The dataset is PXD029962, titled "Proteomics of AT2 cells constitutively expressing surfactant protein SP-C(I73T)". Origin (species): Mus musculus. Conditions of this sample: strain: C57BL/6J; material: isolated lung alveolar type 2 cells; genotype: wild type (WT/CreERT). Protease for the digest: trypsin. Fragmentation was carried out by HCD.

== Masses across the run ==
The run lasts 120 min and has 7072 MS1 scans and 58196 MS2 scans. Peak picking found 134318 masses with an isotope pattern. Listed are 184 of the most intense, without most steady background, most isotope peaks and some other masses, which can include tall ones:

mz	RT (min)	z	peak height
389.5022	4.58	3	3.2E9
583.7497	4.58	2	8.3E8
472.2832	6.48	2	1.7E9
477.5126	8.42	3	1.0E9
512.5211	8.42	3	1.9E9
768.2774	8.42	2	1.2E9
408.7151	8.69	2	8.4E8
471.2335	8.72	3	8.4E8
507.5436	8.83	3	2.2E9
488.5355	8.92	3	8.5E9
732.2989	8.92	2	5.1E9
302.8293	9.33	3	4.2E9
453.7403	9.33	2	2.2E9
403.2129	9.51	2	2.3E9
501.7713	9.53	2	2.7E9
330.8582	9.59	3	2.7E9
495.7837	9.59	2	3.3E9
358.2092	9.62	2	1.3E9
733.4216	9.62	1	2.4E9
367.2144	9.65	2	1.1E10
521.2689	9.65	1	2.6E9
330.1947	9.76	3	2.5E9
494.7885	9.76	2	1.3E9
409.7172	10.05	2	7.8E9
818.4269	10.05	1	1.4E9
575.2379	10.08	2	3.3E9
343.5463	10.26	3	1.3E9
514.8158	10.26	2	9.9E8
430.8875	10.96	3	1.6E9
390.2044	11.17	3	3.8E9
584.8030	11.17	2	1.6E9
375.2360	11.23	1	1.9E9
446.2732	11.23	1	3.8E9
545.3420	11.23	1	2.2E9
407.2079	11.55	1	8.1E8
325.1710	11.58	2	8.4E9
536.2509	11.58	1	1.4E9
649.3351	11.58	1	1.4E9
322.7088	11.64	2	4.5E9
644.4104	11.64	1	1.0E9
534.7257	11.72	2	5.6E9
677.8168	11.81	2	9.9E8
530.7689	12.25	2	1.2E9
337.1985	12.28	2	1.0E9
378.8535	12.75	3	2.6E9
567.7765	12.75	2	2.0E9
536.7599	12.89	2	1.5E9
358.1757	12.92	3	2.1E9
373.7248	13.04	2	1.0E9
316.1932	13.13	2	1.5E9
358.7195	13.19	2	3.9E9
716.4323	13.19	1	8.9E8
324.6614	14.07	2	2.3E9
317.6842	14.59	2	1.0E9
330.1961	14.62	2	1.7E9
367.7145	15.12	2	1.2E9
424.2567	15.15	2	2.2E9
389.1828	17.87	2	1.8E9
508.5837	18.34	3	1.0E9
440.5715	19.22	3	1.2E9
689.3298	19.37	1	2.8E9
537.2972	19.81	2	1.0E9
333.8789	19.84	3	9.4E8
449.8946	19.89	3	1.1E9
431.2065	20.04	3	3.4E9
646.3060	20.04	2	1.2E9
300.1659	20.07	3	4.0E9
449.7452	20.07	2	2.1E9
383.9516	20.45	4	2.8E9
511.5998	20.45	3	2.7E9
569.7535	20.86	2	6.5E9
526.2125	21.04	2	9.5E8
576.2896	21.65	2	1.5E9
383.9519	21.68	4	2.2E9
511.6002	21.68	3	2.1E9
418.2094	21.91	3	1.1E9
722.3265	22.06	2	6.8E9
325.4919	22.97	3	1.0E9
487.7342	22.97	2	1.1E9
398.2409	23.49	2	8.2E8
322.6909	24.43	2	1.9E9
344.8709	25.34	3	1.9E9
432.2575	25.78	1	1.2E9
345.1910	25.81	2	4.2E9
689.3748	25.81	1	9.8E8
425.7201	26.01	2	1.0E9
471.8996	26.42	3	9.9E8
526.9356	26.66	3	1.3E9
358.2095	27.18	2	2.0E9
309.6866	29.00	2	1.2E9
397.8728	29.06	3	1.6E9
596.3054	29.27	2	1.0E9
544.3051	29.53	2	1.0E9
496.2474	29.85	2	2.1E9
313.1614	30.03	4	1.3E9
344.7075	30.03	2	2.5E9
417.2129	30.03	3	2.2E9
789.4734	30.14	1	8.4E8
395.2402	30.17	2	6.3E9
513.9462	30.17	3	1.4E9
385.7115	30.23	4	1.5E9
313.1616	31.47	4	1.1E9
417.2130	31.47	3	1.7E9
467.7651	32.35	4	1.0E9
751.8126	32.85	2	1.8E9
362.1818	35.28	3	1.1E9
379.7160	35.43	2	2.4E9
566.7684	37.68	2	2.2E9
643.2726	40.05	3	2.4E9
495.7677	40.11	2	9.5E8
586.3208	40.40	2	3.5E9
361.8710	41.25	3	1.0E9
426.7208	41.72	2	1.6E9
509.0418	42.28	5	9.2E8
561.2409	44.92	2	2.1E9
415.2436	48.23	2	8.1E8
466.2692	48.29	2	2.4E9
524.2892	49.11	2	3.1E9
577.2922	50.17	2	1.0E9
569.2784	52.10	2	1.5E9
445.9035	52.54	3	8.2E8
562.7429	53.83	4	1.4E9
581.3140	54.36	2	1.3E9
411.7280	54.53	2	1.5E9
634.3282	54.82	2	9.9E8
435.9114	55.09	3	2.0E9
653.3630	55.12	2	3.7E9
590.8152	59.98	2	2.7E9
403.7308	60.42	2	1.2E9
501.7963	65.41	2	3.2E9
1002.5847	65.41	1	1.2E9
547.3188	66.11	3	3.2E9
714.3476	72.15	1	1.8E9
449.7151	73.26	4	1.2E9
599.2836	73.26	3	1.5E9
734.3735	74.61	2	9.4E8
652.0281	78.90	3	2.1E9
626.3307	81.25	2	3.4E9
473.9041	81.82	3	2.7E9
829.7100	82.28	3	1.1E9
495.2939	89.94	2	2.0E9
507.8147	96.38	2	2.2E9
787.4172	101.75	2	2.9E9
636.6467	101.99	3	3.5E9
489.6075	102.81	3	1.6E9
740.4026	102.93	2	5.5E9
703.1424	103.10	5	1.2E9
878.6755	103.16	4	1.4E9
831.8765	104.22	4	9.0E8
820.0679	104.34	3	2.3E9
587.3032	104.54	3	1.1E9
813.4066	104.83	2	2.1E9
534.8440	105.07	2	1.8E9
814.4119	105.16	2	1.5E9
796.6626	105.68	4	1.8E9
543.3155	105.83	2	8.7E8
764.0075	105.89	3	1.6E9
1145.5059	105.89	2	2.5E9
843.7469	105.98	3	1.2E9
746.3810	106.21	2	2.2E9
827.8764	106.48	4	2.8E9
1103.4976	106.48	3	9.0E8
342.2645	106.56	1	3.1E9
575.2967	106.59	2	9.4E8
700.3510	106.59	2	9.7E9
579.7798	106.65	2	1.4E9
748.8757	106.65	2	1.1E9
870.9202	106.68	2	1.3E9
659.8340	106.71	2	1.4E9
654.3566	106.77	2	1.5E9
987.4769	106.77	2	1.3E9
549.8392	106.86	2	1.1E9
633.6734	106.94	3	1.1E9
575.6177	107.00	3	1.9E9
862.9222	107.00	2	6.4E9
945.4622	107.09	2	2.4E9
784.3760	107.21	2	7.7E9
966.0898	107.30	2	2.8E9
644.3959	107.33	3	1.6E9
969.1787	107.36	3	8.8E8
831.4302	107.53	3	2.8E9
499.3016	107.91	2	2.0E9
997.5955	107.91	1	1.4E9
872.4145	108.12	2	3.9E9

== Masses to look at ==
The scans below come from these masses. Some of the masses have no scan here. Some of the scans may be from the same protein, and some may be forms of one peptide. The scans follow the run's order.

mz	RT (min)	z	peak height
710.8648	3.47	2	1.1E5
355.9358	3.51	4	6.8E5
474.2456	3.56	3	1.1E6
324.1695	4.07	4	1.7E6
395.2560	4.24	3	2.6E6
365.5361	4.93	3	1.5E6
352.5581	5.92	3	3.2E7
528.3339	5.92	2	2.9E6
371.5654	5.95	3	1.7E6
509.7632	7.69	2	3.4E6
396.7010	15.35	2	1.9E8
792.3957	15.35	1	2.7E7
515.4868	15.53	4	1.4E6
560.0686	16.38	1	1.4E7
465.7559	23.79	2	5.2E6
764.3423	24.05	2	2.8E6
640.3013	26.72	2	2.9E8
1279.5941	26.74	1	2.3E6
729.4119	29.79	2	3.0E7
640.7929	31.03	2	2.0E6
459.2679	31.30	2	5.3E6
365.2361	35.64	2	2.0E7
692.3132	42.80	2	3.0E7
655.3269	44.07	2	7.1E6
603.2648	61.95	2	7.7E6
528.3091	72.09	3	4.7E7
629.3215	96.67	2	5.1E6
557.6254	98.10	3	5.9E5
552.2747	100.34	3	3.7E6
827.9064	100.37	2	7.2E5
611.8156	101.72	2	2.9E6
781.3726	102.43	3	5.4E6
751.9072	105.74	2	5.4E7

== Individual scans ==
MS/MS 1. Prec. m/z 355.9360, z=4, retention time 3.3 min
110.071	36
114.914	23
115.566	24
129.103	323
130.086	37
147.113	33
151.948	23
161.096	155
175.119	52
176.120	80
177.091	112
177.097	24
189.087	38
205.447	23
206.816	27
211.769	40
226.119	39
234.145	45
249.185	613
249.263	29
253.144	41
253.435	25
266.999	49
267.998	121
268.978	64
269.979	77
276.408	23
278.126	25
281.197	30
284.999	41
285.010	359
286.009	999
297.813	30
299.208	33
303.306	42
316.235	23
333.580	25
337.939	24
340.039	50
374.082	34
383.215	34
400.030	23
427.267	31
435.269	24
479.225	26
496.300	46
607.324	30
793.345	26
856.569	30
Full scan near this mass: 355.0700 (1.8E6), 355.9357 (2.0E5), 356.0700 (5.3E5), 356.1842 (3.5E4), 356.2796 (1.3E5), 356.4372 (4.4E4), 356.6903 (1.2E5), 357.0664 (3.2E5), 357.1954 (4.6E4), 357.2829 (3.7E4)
Peptide call: KAVQQSGDKNMSK, good, 90%
Source protein: UPF0729 protein C18orf32 homolog (Q91WE4)
Peak annotations: y1 at 147.113, y2 at 234.145, y4 at 479.225, y5 at 607.324, b3 at 299.208, b4 at 427.267, y1-18 at 129.103, y1-17 at 130.086, b3-18 at 281.197

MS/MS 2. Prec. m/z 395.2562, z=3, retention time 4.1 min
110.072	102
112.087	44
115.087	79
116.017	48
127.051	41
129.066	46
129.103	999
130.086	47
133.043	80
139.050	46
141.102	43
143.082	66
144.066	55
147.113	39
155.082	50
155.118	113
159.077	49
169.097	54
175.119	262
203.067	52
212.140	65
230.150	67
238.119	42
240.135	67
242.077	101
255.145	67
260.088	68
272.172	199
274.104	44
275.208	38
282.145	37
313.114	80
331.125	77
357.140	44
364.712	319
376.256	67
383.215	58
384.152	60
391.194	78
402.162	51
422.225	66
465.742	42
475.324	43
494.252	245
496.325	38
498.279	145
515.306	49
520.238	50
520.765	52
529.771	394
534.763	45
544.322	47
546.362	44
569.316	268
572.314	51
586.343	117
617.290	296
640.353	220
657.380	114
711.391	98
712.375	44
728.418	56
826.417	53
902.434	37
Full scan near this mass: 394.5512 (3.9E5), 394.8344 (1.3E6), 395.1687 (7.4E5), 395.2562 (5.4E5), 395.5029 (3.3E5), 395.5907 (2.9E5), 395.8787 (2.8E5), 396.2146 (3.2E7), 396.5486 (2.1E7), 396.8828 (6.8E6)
Peptide call: AKKPAAAAVTKK, good, 90%
Source protein: Histone H1.2 (H1-2, P15864)
Peak annotations: y1 at 147.113, y2 at 275.208, y3 at 376.256, y4 at 475.324, y5 at 546.362, b5 at 496.325, y1-18 at 129.103, y1-17 at 130.086

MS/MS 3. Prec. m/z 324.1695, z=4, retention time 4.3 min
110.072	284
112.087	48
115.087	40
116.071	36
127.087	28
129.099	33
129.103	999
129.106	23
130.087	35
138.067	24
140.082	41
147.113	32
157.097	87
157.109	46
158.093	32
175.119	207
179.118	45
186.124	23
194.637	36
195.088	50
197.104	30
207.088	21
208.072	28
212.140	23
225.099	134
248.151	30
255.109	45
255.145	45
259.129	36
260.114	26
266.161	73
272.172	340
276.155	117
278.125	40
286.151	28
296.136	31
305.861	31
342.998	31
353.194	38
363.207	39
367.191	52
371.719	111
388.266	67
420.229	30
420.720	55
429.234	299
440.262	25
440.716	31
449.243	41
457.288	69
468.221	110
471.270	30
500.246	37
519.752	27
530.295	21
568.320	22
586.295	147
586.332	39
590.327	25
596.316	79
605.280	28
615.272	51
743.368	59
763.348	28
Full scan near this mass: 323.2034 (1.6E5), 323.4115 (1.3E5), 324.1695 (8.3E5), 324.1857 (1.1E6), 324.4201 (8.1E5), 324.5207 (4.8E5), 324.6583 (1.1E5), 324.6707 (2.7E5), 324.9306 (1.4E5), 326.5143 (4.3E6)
Peptide call: VGVASHKDSHKE, firm, 99%
Source protein: Protein S100-A8 (S100a8, P27005)
Peak annotations: y2 at 276.155, y4 at 500.246, y5 at 615.272, y6 at 743.368, y7(2+) at 440.716, y9(2+) at 519.752, b2 at 157.097, y2-17 at 259.129, a2 at 129.103, internal ASH-18 at 278.125, internal ASH at 296.136, internal SHK at 353.194, internal SHKD at 468.221, imm H at 110.072

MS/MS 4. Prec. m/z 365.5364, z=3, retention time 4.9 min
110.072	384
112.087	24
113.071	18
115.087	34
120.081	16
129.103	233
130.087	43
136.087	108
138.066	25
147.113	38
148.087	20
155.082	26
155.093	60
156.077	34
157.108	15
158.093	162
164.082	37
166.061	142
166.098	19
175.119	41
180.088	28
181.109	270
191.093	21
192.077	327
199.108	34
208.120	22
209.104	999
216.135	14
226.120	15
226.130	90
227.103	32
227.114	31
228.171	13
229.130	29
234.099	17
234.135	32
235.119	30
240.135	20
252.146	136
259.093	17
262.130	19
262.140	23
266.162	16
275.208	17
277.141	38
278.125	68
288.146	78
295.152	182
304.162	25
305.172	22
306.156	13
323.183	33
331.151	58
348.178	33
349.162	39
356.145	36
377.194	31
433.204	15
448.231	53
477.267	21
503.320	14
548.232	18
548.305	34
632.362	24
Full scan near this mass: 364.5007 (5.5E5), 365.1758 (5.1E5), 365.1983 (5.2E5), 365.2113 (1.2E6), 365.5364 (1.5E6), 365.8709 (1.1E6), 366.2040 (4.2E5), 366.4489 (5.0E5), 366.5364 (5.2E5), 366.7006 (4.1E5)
Peptide call: HAPAAVASKDK, firm, 99%
Source protein: Testin (Tes, P47226)
Peak annotations: y1 at 147.113, y2 at 262.140, y4 at 477.267, y5 at 548.305, b2 at 209.104, b3 at 306.156, b4 at 377.194, b5 at 448.231, y1-18 at 129.103, y1-17 at 130.087, b2-18 at 191.093, b3-18 at 288.146, a2 at 181.109, internal SK at 216.135, internal APA at 240.135, imm H at 110.072

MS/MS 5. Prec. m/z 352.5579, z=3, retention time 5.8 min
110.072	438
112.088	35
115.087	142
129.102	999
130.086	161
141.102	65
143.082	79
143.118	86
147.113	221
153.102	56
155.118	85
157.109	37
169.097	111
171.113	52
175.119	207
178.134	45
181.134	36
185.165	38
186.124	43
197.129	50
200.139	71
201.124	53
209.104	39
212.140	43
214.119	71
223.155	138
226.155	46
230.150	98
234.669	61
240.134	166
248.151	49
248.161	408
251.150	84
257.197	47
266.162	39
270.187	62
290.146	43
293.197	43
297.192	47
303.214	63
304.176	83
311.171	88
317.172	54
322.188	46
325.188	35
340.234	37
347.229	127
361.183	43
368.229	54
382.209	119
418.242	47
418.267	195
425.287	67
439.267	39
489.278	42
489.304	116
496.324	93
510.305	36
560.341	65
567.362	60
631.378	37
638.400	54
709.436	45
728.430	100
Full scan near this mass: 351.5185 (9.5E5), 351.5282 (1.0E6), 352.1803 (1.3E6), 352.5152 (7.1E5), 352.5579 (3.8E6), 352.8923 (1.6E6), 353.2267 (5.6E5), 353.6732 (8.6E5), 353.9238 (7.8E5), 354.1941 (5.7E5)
Compared with scan 2, the neutral mass is about 128.09 Da lighter. Recurring here: scan 2's b5 and y1. Shifted by that mass: scan 2's y3 to 248.161 (y2 here), y4 to 347.229 (y3 here), y5 to 418.267 (y4 here).
Peptide call: AKKPAAAAVTK, firm, 99%
Source protein: Histone H1.2 (H1-2, P15864)
Peak annotations: y1 at 147.113, y2 at 248.161, y3 at 347.229, y4 at 418.267, y5 at 489.304, y6 at 560.341, y7 at 631.378, y8 at 728.430, b2 at 200.139, b4 at 425.287, b5 at 496.324, b6 at 567.362, b7 at 638.400, b8 at 709.436, y1-18 at 129.102, y1-17 at 130.086, y2-18 at 230.150, y4-17(2+) at 201.124, internal AAA at 214.119, internal PAA at 240.134, internal KPA at 297.192, internal PAAA at 311.171, internal KPAA at 368.229, internal PAAAA at 382.209

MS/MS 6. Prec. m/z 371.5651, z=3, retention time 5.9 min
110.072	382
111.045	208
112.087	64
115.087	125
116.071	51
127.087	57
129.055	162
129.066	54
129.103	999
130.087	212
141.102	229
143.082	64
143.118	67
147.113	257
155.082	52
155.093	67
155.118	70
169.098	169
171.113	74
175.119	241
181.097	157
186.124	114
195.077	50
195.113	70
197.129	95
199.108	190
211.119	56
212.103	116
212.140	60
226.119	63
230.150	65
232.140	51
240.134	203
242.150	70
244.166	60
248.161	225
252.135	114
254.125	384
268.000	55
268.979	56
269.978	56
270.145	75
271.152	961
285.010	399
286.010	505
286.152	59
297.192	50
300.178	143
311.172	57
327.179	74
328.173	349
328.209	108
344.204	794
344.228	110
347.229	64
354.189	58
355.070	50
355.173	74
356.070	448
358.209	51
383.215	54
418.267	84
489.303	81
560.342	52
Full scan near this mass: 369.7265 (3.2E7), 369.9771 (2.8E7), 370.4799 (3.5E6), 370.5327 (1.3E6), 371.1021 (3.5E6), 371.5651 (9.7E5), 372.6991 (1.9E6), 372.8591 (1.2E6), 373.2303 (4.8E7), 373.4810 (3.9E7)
Peptide call: AK[Carbamidomethyl]KPAAAAVTK, speculative, 25%; AKK[Carbamidomethyl]PAAAAVTK, speculative, 10%
These differ only in where the modification sits.
Source protein: Histone H1.2 (H1-2, P15864), if the peptide is right
Peak annotations for the leading candidate: y1 at 147.113, y2 at 248.161, y3 at 347.229, y4 at 418.267, y5 at 489.303, y6 at 560.342, y1-18 at 129.103, y1-17 at 130.087, y2-18 at 230.150, y2-17(2+) at 116.071, b2-17 at 240.134

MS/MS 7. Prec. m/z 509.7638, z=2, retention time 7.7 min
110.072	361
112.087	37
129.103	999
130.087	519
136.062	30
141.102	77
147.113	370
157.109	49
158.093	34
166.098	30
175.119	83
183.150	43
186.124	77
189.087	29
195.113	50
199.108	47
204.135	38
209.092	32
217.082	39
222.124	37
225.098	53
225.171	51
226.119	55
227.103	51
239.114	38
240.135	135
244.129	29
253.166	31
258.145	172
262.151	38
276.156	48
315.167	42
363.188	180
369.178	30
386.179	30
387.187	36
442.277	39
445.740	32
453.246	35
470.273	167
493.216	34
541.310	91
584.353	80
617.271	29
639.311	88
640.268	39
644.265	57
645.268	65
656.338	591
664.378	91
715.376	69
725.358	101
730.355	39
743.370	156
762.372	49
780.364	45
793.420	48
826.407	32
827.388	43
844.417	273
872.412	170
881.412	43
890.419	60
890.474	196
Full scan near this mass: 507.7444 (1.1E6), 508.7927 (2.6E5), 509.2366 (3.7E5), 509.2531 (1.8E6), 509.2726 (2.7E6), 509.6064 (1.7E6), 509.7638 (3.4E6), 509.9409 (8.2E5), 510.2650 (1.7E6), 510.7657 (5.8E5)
Peptide call: RLAEADSEK, firm, 99%
Source protein: Outer dense fiber protein 2 (Odf2, A3KGV1)
Peak annotations: y1 at 147.113, y2 at 276.156, y3 at 363.188, b4 at 470.273, b5 at 541.310, b6 at 656.338, b7 at 743.370, b8 at 872.412, y1-18 at 129.103, y1-17 at 130.087, y2-18 at 258.145, b2-17 at 253.166, b4-17 at 453.246, b5-18(2+) at 262.151, b6-17 at 639.311, b7-18 at 725.358, a4 at 442.277, a7 at 715.376, a8 at 844.417, internal SE-28 at 189.087, internal SE at 217.082, imm R-17 at 112.087

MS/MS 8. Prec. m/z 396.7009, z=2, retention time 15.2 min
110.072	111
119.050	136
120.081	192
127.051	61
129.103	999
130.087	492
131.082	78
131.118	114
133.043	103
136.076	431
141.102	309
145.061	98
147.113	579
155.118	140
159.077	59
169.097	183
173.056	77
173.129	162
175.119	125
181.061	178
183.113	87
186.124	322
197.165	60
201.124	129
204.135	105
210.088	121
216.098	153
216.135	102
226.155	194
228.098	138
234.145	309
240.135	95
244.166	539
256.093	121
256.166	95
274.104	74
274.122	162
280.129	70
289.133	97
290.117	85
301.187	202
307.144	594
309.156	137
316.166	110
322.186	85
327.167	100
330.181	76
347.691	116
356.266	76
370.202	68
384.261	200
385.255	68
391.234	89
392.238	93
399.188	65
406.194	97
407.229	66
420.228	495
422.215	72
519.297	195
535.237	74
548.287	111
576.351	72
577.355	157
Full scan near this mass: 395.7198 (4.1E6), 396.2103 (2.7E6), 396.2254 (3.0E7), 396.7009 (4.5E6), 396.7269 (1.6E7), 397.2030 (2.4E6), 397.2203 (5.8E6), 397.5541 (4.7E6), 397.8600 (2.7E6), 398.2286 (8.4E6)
Peptide call: DGTVLC[Carbamidomethyl]K, firm, 98%
Source protein: Transgelin-2 (Tagln2, Q9WVA4) (or a close relative)
Peak annotations: y1 at 147.113, y2 at 307.144, y3 at 420.228, y4 at 519.297, b2 at 173.056, b3 at 274.104, y1-18 at 129.103, y1-17 at 130.087, y2-18 at 289.133, y2-17 at 290.117, y6-18(2+) at 330.181, b3-18 at 256.093, a2 at 145.061, imm C(cam) at 133.043

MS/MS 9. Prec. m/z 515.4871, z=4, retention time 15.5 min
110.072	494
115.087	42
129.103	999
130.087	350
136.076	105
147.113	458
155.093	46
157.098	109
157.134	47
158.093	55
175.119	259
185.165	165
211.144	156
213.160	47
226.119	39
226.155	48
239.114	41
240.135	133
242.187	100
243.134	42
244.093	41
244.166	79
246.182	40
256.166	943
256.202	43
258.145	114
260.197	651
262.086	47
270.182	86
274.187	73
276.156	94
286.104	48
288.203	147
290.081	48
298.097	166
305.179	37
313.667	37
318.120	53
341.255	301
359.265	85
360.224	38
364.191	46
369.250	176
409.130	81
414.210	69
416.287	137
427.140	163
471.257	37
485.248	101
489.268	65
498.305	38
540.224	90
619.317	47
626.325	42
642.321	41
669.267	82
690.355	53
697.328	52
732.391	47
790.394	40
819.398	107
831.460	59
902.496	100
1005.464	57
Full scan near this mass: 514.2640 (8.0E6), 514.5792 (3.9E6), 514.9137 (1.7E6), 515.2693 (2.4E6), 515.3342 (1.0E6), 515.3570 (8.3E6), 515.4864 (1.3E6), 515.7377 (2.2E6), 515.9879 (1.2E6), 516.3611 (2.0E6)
Peptide call: HC[Carbamidomethyl]ELEQEKYDTHENVK, firm, 99%
Source protein: Rab-like protein 2A (Rabl2, E9Q9D5)
Peak annotations: y1 at 147.113, y2 at 246.182, y3 at 360.224, y4 at 489.268, y5 at 626.325, y5(2+) at 313.667, y6(2+) at 364.191, y8 at 1005.464, b2 at 298.097, b3 at 427.140, b4 at 540.224, b5 at 669.267, y1-18 at 129.103, y1-17 at 130.087, y4-18 at 471.257, b3-18 at 409.130, imm H at 110.072, imm Y at 136.076

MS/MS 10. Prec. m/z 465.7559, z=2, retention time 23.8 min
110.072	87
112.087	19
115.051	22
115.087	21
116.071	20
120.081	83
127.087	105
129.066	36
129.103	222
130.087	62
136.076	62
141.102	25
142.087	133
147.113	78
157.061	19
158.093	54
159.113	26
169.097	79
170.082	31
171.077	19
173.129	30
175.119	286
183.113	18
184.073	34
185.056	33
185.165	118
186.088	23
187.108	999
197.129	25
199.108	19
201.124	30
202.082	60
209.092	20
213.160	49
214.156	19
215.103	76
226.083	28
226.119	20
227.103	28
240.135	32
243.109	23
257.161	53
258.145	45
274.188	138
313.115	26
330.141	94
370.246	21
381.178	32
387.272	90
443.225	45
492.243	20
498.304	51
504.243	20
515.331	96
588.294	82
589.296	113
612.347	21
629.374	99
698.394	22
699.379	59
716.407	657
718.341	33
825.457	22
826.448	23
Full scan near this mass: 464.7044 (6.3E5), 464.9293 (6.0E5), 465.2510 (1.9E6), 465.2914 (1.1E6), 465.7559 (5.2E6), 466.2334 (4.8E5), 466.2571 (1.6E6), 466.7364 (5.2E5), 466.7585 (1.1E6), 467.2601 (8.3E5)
Peptide call: DVSNQIVR, firm, 99%
Source protein: Eosinophil peroxidase (Epx, P49290)
Peak annotations: y1 at 175.119, y2 at 274.188, y3 at 387.272, y4 at 515.331, y5 at 629.374, y6 at 716.407, b2 at 215.103, y1-17 at 158.093, y2-17 at 257.161, y3-17 at 370.246, y4-17 at 498.304, y5-17 at 612.347, y6-18 at 698.394, y6-17 at 699.379, a2 at 187.108, internal SN-18 at 184.073, internal IV-28 at 185.165, internal SN at 202.082, internal IV at 213.160, internal NQ at 243.109, internal SNQ at 330.141, internal SNQI at 443.225, imm R-17 at 112.087

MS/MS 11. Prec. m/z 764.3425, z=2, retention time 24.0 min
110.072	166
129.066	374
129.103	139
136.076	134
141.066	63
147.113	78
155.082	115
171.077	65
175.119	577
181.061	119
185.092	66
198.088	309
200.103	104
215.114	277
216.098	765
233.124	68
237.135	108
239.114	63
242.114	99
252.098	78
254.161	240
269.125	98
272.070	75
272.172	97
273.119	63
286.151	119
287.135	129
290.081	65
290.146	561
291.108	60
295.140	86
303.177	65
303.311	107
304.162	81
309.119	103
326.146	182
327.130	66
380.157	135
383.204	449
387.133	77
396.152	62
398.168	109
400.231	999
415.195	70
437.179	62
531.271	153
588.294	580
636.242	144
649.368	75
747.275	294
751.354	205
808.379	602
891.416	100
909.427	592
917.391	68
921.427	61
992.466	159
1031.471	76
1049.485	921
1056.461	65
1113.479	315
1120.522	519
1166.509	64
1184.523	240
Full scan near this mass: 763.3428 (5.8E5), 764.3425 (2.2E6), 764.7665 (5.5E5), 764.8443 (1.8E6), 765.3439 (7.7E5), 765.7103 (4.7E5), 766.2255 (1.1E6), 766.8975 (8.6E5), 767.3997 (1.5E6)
Peptide call: GASQAGM[Oxidation]TGYGMPRQ, firm, 99%
Source protein: Transgelin-2 (Tagln2, Q9WVA4) (or a close relative)
Peak annotations: y2 at 303.177, y3 at 400.231, y4 at 531.271, y5 at 588.294, y6 at 751.354, y7 at 808.379, y8 at 909.427, y9 at 1056.461, y10 at 1113.479, y11 at 1184.523, b2 at 129.066, b3 at 216.098, b5 at 415.195, y2-17 at 286.151, y3-17 at 383.204, y8-18 at 891.416, y9-64 at 992.466, y10-64 at 1049.485, y11-64 at 1120.522, y11-18 at 1166.509, b3-18 at 198.088, b4-18 at 326.146, b4-17 at 327.130, b5-17 at 398.168, internal QA at 200.103, internal PR at 254.161, internal ASQ-18 at 269.125, internal ASQ at 287.135, imm Y at 136.076

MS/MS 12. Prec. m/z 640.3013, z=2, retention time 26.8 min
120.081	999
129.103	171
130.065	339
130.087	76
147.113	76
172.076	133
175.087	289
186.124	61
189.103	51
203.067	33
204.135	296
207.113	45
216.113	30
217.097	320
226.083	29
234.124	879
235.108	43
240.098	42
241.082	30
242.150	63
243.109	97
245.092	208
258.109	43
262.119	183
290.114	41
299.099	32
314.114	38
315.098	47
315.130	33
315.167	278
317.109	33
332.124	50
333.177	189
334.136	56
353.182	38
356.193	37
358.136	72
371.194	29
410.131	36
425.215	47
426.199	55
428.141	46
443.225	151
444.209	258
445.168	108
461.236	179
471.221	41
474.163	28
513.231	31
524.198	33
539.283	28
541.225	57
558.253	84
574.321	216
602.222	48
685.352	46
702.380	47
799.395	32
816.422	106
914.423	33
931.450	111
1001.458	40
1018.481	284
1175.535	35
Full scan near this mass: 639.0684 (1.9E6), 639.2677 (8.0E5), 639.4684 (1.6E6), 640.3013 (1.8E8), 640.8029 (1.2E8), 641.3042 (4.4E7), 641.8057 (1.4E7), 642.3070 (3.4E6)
Peptide call: NFSDNQLQEGK, firm, 99%
Source protein: Transgelin-2 (Tagln2, Q9WVA4)
Peak annotations: y1 at 147.113, y2 at 204.135, y3 at 333.177, y4 at 461.236, y5 at 574.321, y6 at 702.380, y7 at 816.422, y8 at 931.450, y9 at 1018.481, b2 at 262.119, y1-18 at 129.103, y1-17 at 130.087, y2-18 at 186.124, y3-18 at 315.167, y4-18 at 443.225, y4-17 at 444.209, y6-17 at 685.352, y7-17 at 799.395, y8-17 at 914.423, y9-17 at 1001.458, b2-17 at 245.092, b3-17 at 332.124, a2 at 234.124, internal SD at 203.067, internal FS-28 at 207.113, internal FS-18 at 217.097, internal FS at 235.108, internal QE-18 at 240.098, internal QL at 242.150, internal NQ at 243.109, internal QE at 258.109, internal SDN-18 at 299.099, internal QEG at 315.130, internal SDN at 317.109, internal LQE-18 at 353.182, internal NQL at 356.193, internal DNQ at 358.136, internal LQE at 371.194, internal SDNQ at 445.168, internal DNQL at 471.221, imm F at 120.081

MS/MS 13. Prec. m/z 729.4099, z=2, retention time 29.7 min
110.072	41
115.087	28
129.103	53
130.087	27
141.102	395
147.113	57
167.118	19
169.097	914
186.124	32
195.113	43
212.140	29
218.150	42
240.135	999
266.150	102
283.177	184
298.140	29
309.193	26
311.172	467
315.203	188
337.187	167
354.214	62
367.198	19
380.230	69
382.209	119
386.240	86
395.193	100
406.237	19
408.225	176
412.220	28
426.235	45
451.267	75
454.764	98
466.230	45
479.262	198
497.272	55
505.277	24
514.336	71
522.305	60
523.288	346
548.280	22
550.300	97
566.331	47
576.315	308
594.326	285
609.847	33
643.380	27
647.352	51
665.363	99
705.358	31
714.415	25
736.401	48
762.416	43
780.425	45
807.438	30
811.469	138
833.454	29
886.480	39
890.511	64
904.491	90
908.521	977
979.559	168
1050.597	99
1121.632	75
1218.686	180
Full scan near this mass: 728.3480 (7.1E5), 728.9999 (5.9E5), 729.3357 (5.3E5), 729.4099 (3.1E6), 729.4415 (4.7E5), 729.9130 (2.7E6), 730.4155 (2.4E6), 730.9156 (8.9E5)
Peptide call: PAAPAAAPPAEKAPAK, firm, 99%
Source protein: Histone H1.2 (H1-2, P15864)
Peak annotations: y1 at 147.113, y2 at 218.150, y3 at 315.203, y4 at 386.240, y5 at 514.336, y6 at 643.380, y7 at 714.415, y8 at 811.469, y8(2+) at 406.237, y9 at 908.521, y9(2+) at 454.764, y10 at 979.559, y11 at 1050.597, y12 at 1121.632, y13 at 1218.686, y13(2+) at 609.847, b2 at 169.097, b3 at 240.135, b4 at 337.187, b5 at 408.225, b6 at 479.262, b7 at 550.300, b8 at 647.352, y1-18 at 129.103, y1-17 at 130.087, y9-18 at 890.511, a2 at 141.102, a3 at 212.140, a4 at 309.193, a5 at 380.230, a6 at 451.267, a7 at 522.305, internal PP-28 at 167.118, internal PP at 195.113, internal APP at 266.150, internal PAE at 298.140, internal AAPA at 311.172, internal PPAE at 395.193, internal PAEK at 426.235, internal PAEKA at 497.272, internal PAAAPP at 505.277, internal PPAEK at 523.288, internal PPAEKA at 594.326

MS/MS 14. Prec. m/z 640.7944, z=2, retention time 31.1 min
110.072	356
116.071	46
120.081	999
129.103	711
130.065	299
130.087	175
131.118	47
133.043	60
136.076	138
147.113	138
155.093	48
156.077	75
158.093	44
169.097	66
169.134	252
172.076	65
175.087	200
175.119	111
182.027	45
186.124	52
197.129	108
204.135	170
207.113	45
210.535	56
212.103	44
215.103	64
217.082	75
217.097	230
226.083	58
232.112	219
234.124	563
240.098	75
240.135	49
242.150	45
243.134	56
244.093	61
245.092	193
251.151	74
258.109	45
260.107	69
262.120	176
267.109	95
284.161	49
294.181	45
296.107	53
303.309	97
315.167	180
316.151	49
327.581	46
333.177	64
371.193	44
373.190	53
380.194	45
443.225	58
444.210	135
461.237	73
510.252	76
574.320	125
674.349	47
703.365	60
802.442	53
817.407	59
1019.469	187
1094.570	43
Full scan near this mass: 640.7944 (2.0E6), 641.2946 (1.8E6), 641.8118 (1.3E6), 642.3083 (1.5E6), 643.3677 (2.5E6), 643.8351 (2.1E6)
Against scan 12, this peptide measures about 0.99 Da heavier. The peaks in common include that scan's b2, y1, y2, y3, y4 and y5. Moved by the same mass: that scan's y6 to 703.365, y7 to 817.407, y9 to 1019.469.
Peptide call: NFSDNQ[Deamidated]LQEGK, fair, 80%; NFSDN[Deamidated]QLQEGK, speculative, 15%
These differ only in where the modification sits.
Source protein: Transgelin-2 (Tagln2, Q9WVA4)
Peak annotations for the leading candidate: y1 at 147.113, y2 at 204.135, y3 at 333.177, y4 at 461.237, y5 at 574.320, y6 at 703.365, y7 at 817.407, y9 at 1019.469, b2 at 262.120, y1-18 at 129.103, y1-17 at 130.087, y2-18 at 186.124, y3-18 at 315.167, y3-17 at 316.151, y4-18 at 443.225, y4-17 at 444.210, b2-17 at 245.092, a2 at 234.124, internal QE-18 at 240.098, internal LQ at 242.150, internal Q[Deamidated]L at 243.134, internal NQ[Deamidated] at 244.093, internal QE at 258.109, internal Q[Deamidated]LQ at 371.193, imm F at 120.081

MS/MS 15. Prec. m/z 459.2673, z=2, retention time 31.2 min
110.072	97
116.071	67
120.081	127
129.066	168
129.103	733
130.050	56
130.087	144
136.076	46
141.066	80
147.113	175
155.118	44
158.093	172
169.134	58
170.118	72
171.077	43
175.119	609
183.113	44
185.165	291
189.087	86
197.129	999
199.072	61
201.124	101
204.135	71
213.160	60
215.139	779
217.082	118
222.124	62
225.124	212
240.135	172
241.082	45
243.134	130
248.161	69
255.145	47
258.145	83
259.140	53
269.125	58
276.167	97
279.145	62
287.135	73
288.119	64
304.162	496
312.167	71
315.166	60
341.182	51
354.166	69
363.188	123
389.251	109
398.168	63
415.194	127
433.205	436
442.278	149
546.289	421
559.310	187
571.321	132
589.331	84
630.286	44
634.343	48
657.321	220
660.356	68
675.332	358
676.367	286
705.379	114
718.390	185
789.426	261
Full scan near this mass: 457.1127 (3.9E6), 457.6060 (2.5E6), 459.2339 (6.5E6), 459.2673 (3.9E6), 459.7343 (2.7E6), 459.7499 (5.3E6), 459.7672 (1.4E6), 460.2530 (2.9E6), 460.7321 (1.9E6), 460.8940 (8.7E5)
Peptide call: KAFEIGPR, firm, 99%
Source protein: PDZ domain-containing protein GIPC2 (Gipc2, Q9Z2H7)
Peak annotations: y1 at 175.119, y4 at 442.278, y5 at 571.321, y6 at 718.390, y7 at 789.426, b5 at 589.331, y1-17 at 158.093, y2-17 at 255.145, y3-17 at 312.167, b2-17 at 183.113, b6-17(2+) at 315.166, imm F at 120.081

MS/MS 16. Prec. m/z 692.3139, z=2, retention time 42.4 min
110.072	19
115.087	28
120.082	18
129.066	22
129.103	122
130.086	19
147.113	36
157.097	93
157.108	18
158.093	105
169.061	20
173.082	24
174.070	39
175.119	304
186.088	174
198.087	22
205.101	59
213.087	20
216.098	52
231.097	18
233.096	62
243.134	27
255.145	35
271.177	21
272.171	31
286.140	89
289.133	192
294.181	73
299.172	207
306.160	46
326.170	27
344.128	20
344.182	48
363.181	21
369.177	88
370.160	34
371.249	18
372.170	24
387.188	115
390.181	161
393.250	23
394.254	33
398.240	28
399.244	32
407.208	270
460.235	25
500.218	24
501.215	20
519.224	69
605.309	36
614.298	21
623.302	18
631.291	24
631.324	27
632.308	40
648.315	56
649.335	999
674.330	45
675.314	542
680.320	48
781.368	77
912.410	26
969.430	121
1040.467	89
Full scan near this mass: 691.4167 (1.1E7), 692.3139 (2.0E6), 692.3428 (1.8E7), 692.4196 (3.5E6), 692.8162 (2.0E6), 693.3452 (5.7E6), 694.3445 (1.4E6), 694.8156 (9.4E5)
Relative to scan 11, this peptide measures about 144.06 Da lighter. Shared peaks include that scan's b2 and b3. Moved by the same mass: scan 11's y9 to 912.410 (y8 here), y10 to 969.430 (y9 here), y11 to 1040.467 (y10 here).
Peptide call: GASQAGMTGYGMPR, firm, 99%
Source protein: Transgelin-2 (Tagln2, Q9WVA4) (or a close relative)
Peak annotations: y1 at 175.119, y2 at 272.171, y4 at 460.235, y5 at 623.302, y6 at 680.320, y7 at 781.368, y8 at 912.410, y9 at 969.430, y10 at 1040.467, b2 at 129.066, b3 at 216.098, y1-18 at 157.108, y1-17 at 158.093, y2-17 at 255.145, b3-18 at 198.087

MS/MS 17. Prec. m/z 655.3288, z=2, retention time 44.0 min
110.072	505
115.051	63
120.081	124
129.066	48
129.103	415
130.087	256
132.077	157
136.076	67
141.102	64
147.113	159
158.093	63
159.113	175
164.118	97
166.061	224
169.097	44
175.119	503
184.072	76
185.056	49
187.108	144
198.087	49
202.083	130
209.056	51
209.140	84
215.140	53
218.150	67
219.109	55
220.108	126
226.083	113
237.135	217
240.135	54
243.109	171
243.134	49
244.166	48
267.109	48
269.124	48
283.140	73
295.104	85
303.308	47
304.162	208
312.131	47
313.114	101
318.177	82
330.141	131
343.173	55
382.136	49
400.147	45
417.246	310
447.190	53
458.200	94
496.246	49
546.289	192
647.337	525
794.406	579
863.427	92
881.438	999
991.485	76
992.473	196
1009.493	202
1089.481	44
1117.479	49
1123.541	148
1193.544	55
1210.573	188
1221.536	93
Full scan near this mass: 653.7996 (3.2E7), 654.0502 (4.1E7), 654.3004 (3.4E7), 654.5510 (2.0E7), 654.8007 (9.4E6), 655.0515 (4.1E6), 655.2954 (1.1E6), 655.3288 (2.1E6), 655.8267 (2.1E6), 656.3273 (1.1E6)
Peptide call: VSNQSFTEIER, good, 90%
Source protein: ADP-ribosylation factor GTPase-activating protein 2 (Arfgap2, Q99K28)
Peak annotations: y1 at 175.119, y2 at 304.162, y3 at 417.246, y4 at 546.289, y5 at 647.337, y6 at 794.406, y7 at 881.438, y8 at 1009.493, y9 at 1123.541, y10 at 1210.573, b2 at 187.108, y1-17 at 158.093, y7-18 at 863.427, y8-18 at 991.485, y8-17 at 992.473, y8-18(2+) at 496.246, y10-17 at 1193.544, b2-18 at 169.097, b3-18 at 283.140, a2 at 159.113, internal SN-18 at 184.072, internal SN at 202.083, internal EI-28 at 215.140, internal NQ at 243.109, internal EI at 243.134, internal SNQ-18 at 312.131, internal SNQ at 330.141, imm F at 120.081

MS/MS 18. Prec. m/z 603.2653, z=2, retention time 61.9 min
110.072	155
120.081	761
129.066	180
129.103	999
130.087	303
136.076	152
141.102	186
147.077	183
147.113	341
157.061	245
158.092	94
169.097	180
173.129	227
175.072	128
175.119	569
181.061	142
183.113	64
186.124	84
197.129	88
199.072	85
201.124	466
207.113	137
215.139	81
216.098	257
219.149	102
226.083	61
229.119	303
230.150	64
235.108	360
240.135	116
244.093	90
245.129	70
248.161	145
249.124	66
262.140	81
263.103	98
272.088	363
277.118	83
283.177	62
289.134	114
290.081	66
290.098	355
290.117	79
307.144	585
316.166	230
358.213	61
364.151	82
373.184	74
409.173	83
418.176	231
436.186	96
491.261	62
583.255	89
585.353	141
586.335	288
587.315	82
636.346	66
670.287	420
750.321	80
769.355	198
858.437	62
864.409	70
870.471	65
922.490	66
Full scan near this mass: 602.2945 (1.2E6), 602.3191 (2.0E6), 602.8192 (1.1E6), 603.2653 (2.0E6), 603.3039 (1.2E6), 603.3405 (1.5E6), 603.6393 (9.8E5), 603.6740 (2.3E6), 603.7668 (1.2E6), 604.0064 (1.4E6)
Peptide call: SSDFVSFEC[Carbamidomethyl]K, firm, 99%
Source protein: Interleukin-33 (Il33, Q8BVZ5)
Peak annotations: y1 at 147.113, y2 at 307.144, y3 at 436.186, y4 at 583.255, y5 at 670.287, y6 at 769.355, b2 at 175.072, b3 at 290.098, y1-18 at 129.103, y1-17 at 130.087, y2-18 at 289.134, y2-17 at 290.117, y3-18 at 418.176, b2-18 at 157.061, b3-18 at 272.088, a2 at 147.077, internal SFE at 364.151, imm F at 120.081

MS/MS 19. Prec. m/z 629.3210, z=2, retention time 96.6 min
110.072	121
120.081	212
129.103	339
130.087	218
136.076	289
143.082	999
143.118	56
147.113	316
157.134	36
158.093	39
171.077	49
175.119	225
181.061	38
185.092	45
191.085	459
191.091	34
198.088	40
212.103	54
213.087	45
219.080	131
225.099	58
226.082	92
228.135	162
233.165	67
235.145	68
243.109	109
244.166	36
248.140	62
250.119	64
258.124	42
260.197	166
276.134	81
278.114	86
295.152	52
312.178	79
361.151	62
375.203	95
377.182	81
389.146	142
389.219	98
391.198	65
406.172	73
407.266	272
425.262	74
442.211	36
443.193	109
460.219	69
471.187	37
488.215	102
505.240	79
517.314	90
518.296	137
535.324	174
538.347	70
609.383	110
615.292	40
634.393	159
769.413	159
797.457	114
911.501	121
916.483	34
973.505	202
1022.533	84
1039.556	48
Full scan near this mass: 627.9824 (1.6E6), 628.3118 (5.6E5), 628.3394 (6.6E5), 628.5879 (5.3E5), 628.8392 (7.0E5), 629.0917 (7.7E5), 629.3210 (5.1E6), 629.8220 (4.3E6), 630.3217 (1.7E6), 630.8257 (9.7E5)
Peptide call: SMQNYVQFLK, firm, 99%
Source protein: Outer dense fiber protein 2 (Odf2, A3KGV1)
Peak annotations: y1 at 147.113, y2 at 260.197, y3 at 407.266, y4 at 535.324, y5 at 634.393, y6 at 797.457, y7 at 911.501, y8 at 1039.556, b2 at 219.080, y1-18 at 129.103, y1-17 at 130.087, y4-18 at 517.314, y4-17 at 518.296, y8-17 at 1022.533, a2 at 191.085, internal VQF at 375.203, internal NYV at 377.182, internal QFL at 389.219, internal YVQ at 391.198, internal QNY at 406.172, internal QNYV at 505.240, imm F at 120.081, imm Y at 136.076

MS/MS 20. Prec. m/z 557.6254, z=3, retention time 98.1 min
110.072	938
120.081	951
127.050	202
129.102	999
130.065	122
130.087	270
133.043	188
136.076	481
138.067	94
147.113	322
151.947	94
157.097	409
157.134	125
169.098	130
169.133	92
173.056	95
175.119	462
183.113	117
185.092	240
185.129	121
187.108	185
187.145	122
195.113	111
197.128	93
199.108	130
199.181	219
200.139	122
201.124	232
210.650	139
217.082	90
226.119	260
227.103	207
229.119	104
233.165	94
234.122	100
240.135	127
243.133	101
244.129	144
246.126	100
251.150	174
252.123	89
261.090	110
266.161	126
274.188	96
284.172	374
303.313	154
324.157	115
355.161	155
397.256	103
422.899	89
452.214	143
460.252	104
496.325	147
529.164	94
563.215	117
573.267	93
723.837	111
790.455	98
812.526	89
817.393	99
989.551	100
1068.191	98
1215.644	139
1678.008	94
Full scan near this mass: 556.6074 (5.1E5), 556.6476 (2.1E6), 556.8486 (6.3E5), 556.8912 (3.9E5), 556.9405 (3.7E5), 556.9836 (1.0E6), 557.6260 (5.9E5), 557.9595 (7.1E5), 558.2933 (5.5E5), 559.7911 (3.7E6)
Peptide call: GDVSPPEQAFFVLHK, firm, 99%
Source protein: Interleukin-33 (Il33, Q8BVZ5)
Peak annotations: y1 at 147.113, y2 at 284.172, y3 at 397.256, y4 at 496.325, y6 at 790.455, y8 at 989.551, y10 at 1215.644, b2 at 173.056, y1-18 at 129.102, y1-17 at 130.087, y2-18 at 266.161, a3 at 244.129, internal PPE at 324.157, internal PEQ at 355.161, internal PPEQ at 452.214, internal PEQAF at 573.267, imm H at 110.072, imm F at 120.081

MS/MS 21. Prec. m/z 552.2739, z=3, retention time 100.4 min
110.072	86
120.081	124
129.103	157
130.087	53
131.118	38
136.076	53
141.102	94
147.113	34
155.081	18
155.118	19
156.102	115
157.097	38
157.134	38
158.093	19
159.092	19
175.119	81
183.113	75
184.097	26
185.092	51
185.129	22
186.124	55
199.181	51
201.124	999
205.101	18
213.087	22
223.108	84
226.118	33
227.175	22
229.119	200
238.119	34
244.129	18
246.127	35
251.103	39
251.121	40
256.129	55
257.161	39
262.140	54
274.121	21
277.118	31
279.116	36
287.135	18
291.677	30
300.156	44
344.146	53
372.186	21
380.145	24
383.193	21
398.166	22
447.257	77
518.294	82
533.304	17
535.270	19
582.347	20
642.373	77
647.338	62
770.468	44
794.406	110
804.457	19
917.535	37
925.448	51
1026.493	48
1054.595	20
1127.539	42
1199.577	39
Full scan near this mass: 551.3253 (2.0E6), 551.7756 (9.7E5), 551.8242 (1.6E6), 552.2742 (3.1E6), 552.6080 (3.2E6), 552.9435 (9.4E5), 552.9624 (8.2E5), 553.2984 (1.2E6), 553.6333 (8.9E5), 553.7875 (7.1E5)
Peptide call: DIDLATTMFEAGKDK, firm, 99%
Source protein: PDZ domain-containing protein GIPC2 (Gipc2, Q9Z2H7)
Peak annotations: y1 at 147.113, y2 at 262.140, y4 at 447.257, y5 at 518.294, y6 at 647.338, y7 at 794.406, y8 at 925.448, y9 at 1026.493, y10 at 1127.539, b2 at 229.119, b3 at 344.146, y1-18 at 129.103, y1-17 at 130.087, y2-18 at 244.129, a2 at 201.124, internal LA-28 at 157.134, internal LA at 185.129, internal GK at 186.124, internal MF-28 at 251.121, internal AGK at 257.161, internal FE at 277.118, internal MF at 279.116, internal DLA at 300.156, internal AGKD at 372.186, imm F at 120.081

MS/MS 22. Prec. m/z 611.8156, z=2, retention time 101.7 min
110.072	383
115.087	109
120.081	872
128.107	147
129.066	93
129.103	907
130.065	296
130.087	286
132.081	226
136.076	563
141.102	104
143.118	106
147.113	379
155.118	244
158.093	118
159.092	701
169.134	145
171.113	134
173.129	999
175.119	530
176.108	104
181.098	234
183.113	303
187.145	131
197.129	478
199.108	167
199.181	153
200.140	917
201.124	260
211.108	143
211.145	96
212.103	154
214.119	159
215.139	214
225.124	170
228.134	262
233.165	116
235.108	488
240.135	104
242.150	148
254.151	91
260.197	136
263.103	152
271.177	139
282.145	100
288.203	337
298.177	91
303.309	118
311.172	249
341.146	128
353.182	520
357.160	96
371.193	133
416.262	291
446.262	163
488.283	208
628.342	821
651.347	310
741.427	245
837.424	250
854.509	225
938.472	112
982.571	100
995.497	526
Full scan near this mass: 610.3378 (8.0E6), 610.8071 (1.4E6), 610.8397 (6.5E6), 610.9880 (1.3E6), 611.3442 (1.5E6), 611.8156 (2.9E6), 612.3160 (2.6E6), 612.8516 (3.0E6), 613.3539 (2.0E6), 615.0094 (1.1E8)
Peptide call: NLGTWYAELR, firm, 99%
Source protein: Rab-like protein 2A (Rabl2, E9Q9D5)
Peak annotations: y1 at 175.119, y2 at 288.203, y4 at 488.283, y5 at 651.347, y6 at 837.424, y7 at 938.472, y8 at 995.497, b2 at 228.134, y1-17 at 158.093, y2-17 at 271.177, b2-17 at 211.108, a2 at 200.140, imm Y at 136.076, imm W at 159.092

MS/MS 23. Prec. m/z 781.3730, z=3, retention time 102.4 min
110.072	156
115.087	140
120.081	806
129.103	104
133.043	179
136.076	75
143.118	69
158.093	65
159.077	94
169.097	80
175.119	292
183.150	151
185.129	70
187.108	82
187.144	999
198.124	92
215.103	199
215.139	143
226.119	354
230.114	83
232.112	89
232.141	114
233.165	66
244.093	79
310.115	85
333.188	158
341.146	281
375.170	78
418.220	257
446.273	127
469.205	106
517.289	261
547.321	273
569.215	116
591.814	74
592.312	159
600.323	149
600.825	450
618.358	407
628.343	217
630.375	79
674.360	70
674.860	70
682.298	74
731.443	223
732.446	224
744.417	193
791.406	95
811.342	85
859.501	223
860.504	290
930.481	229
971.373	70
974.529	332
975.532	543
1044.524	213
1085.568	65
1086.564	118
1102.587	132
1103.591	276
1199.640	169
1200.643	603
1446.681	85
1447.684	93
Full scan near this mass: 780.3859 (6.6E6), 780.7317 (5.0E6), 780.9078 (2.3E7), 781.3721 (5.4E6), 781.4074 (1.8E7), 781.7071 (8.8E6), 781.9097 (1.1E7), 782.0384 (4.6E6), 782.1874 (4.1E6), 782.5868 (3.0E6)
Peptide call: TIC[Carbamidomethyl]VGDHIEC[Carbamidomethyl]INGENIVGWR, firm, 99%
Source protein: PDZ domain-containing protein GIPC2 (Gipc2, Q9Z2H7)
Peak annotations: y1 at 175.119, y3 at 418.220, y4 at 517.289, y5 at 630.375, y6 at 744.417, y8 at 930.481, y9 at 1044.524, y12 at 1446.681, b2 at 215.139, b3 at 375.170, y1-17 at 158.093, a2 at 187.144, internal GDH at 310.115, imm H at 110.072, imm C(cam) at 133.043, y12 isotope at 1447.684
Likely co-fragmented peptide: VDFPQDQLATLTGR, charge 2, m/z 780.91; its peaks: b2 at 215.103, y2 at 232.141, y3 at 333.188, y4 at 446.273, y5 at 547.321, y6 at 618.358, y7 at 731.443, y8 at 859.501, y9 at 974.529, y10 at 1102.587, y11 at 1199.640

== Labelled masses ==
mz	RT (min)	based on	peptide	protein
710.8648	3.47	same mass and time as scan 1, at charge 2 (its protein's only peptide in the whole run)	KAVQQSGDKNMSK	UPF0729 protein C18orf32 homolog (Q91WE4) (rests on one peptide)
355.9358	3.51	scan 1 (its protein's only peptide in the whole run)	KAVQQSGDKNMSK	UPF0729 protein C18orf32 homolog (Q91WE4) (rests on one peptide)
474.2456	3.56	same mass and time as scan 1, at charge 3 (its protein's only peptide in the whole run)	KAVQQSGDKNMSK	UPF0729 protein C18orf32 homolog (Q91WE4) (rests on one peptide)
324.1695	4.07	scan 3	VGVASHKDSHKE	S100a8
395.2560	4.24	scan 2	AKKPAAAAVTKK	H1-2
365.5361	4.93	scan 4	HAPAAVASKDK	Tes
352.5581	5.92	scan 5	AKKPAAAAVTK	H1-2
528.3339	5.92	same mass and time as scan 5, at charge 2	AKKPAAAAVTK	H1-2
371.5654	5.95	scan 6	AK[Carbamidomethyl]KPAAAAVTK (only a guess)	H1-2, if the peptide is right
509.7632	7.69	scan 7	RLAEADSEK	Odf2
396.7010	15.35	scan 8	DGTVLC[Carbamidomethyl]K	Tagln2 (or a close relative)
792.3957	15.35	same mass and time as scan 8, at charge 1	DGTVLC[Carbamidomethyl]K	Tagln2 (or a close relative)
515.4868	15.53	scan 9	HC[Carbamidomethyl]ELEQEKYDTHENVK	Rabl2
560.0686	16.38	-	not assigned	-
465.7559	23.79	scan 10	DVSNQIVR	Epx
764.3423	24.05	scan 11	GASQAGM[Oxidation]TGYGMPRQ	Tagln2 (or a close relative)
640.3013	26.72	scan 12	NFSDNQLQEGK	Tagln2
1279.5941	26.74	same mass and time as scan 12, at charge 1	NFSDNQLQEGK	Tagln2
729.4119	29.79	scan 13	PAAPAAAPPAEKAPAK	H1-2
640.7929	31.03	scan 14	NFSDNQ[Deamidated]LQEGK (site uncertain)	Tagln2
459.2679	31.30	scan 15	KAFEIGPR	Gipc2
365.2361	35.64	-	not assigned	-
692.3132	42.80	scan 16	GASQAGMTGYGMPR	Tagln2 (or a close relative)
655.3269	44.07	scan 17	VSNQSFTEIER	Arfgap2
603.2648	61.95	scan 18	SSDFVSFEC[Carbamidomethyl]K	Il33
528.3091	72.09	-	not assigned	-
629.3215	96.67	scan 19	SMQNYVQFLK	Odf2
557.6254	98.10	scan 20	GDVSPPEQAFFVLHK	Il33
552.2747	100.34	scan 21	DIDLATTMFEAGKDK	Gipc2
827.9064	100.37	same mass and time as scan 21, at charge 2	DIDLATTMFEAGKDK	Gipc2
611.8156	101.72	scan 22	NLGTWYAELR	Rabl2
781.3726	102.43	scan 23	TIC[Carbamidomethyl]VGDHIEC[Carbamidomethyl]INGENIVGWR	Gipc2
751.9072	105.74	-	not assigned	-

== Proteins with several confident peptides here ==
- Scans 2, 5 and 13: 3 peptides of Histone H1.2 (H1-2, P15864). These scans cover residues 6-21 and 158-169 of its 212 residues. Scan 6 may belong here too.
- Scans 7 and 19: 2 peptides of Outer dense fiber protein 2 (Odf2, A3KGV1). These scans cover residues 296-304 and 792-801 of its 830 residues.
- Scans 8, 11, 12, 14 and 16: 4 peptides of Transgelin-2 (Tagln2, Q9WVA4). These scans cover residues 58-64, 161-171 and 183-197 of its 199 residues. 3 of the peptides could also come from a close relative.
- Scans 9 and 22: 2 peptides of Rab-like protein 2A (Rabl2, E9Q9D5). These scans cover residues 8-23 and 111-120 of its 223 residues.
- Scans 15, 21 and 23: 3 peptides of PDZ domain-containing protein GIPC2 (Gipc2, Q9Z2H7). These scans cover residues 155-174, 200-207 and 262-276 of its 314 residues.
- Scans 18 and 20: 2 peptides of Interleukin-33 (Il33, Q8BVZ5). These scans cover residues 207-221 and 223-232 of its 266 residues.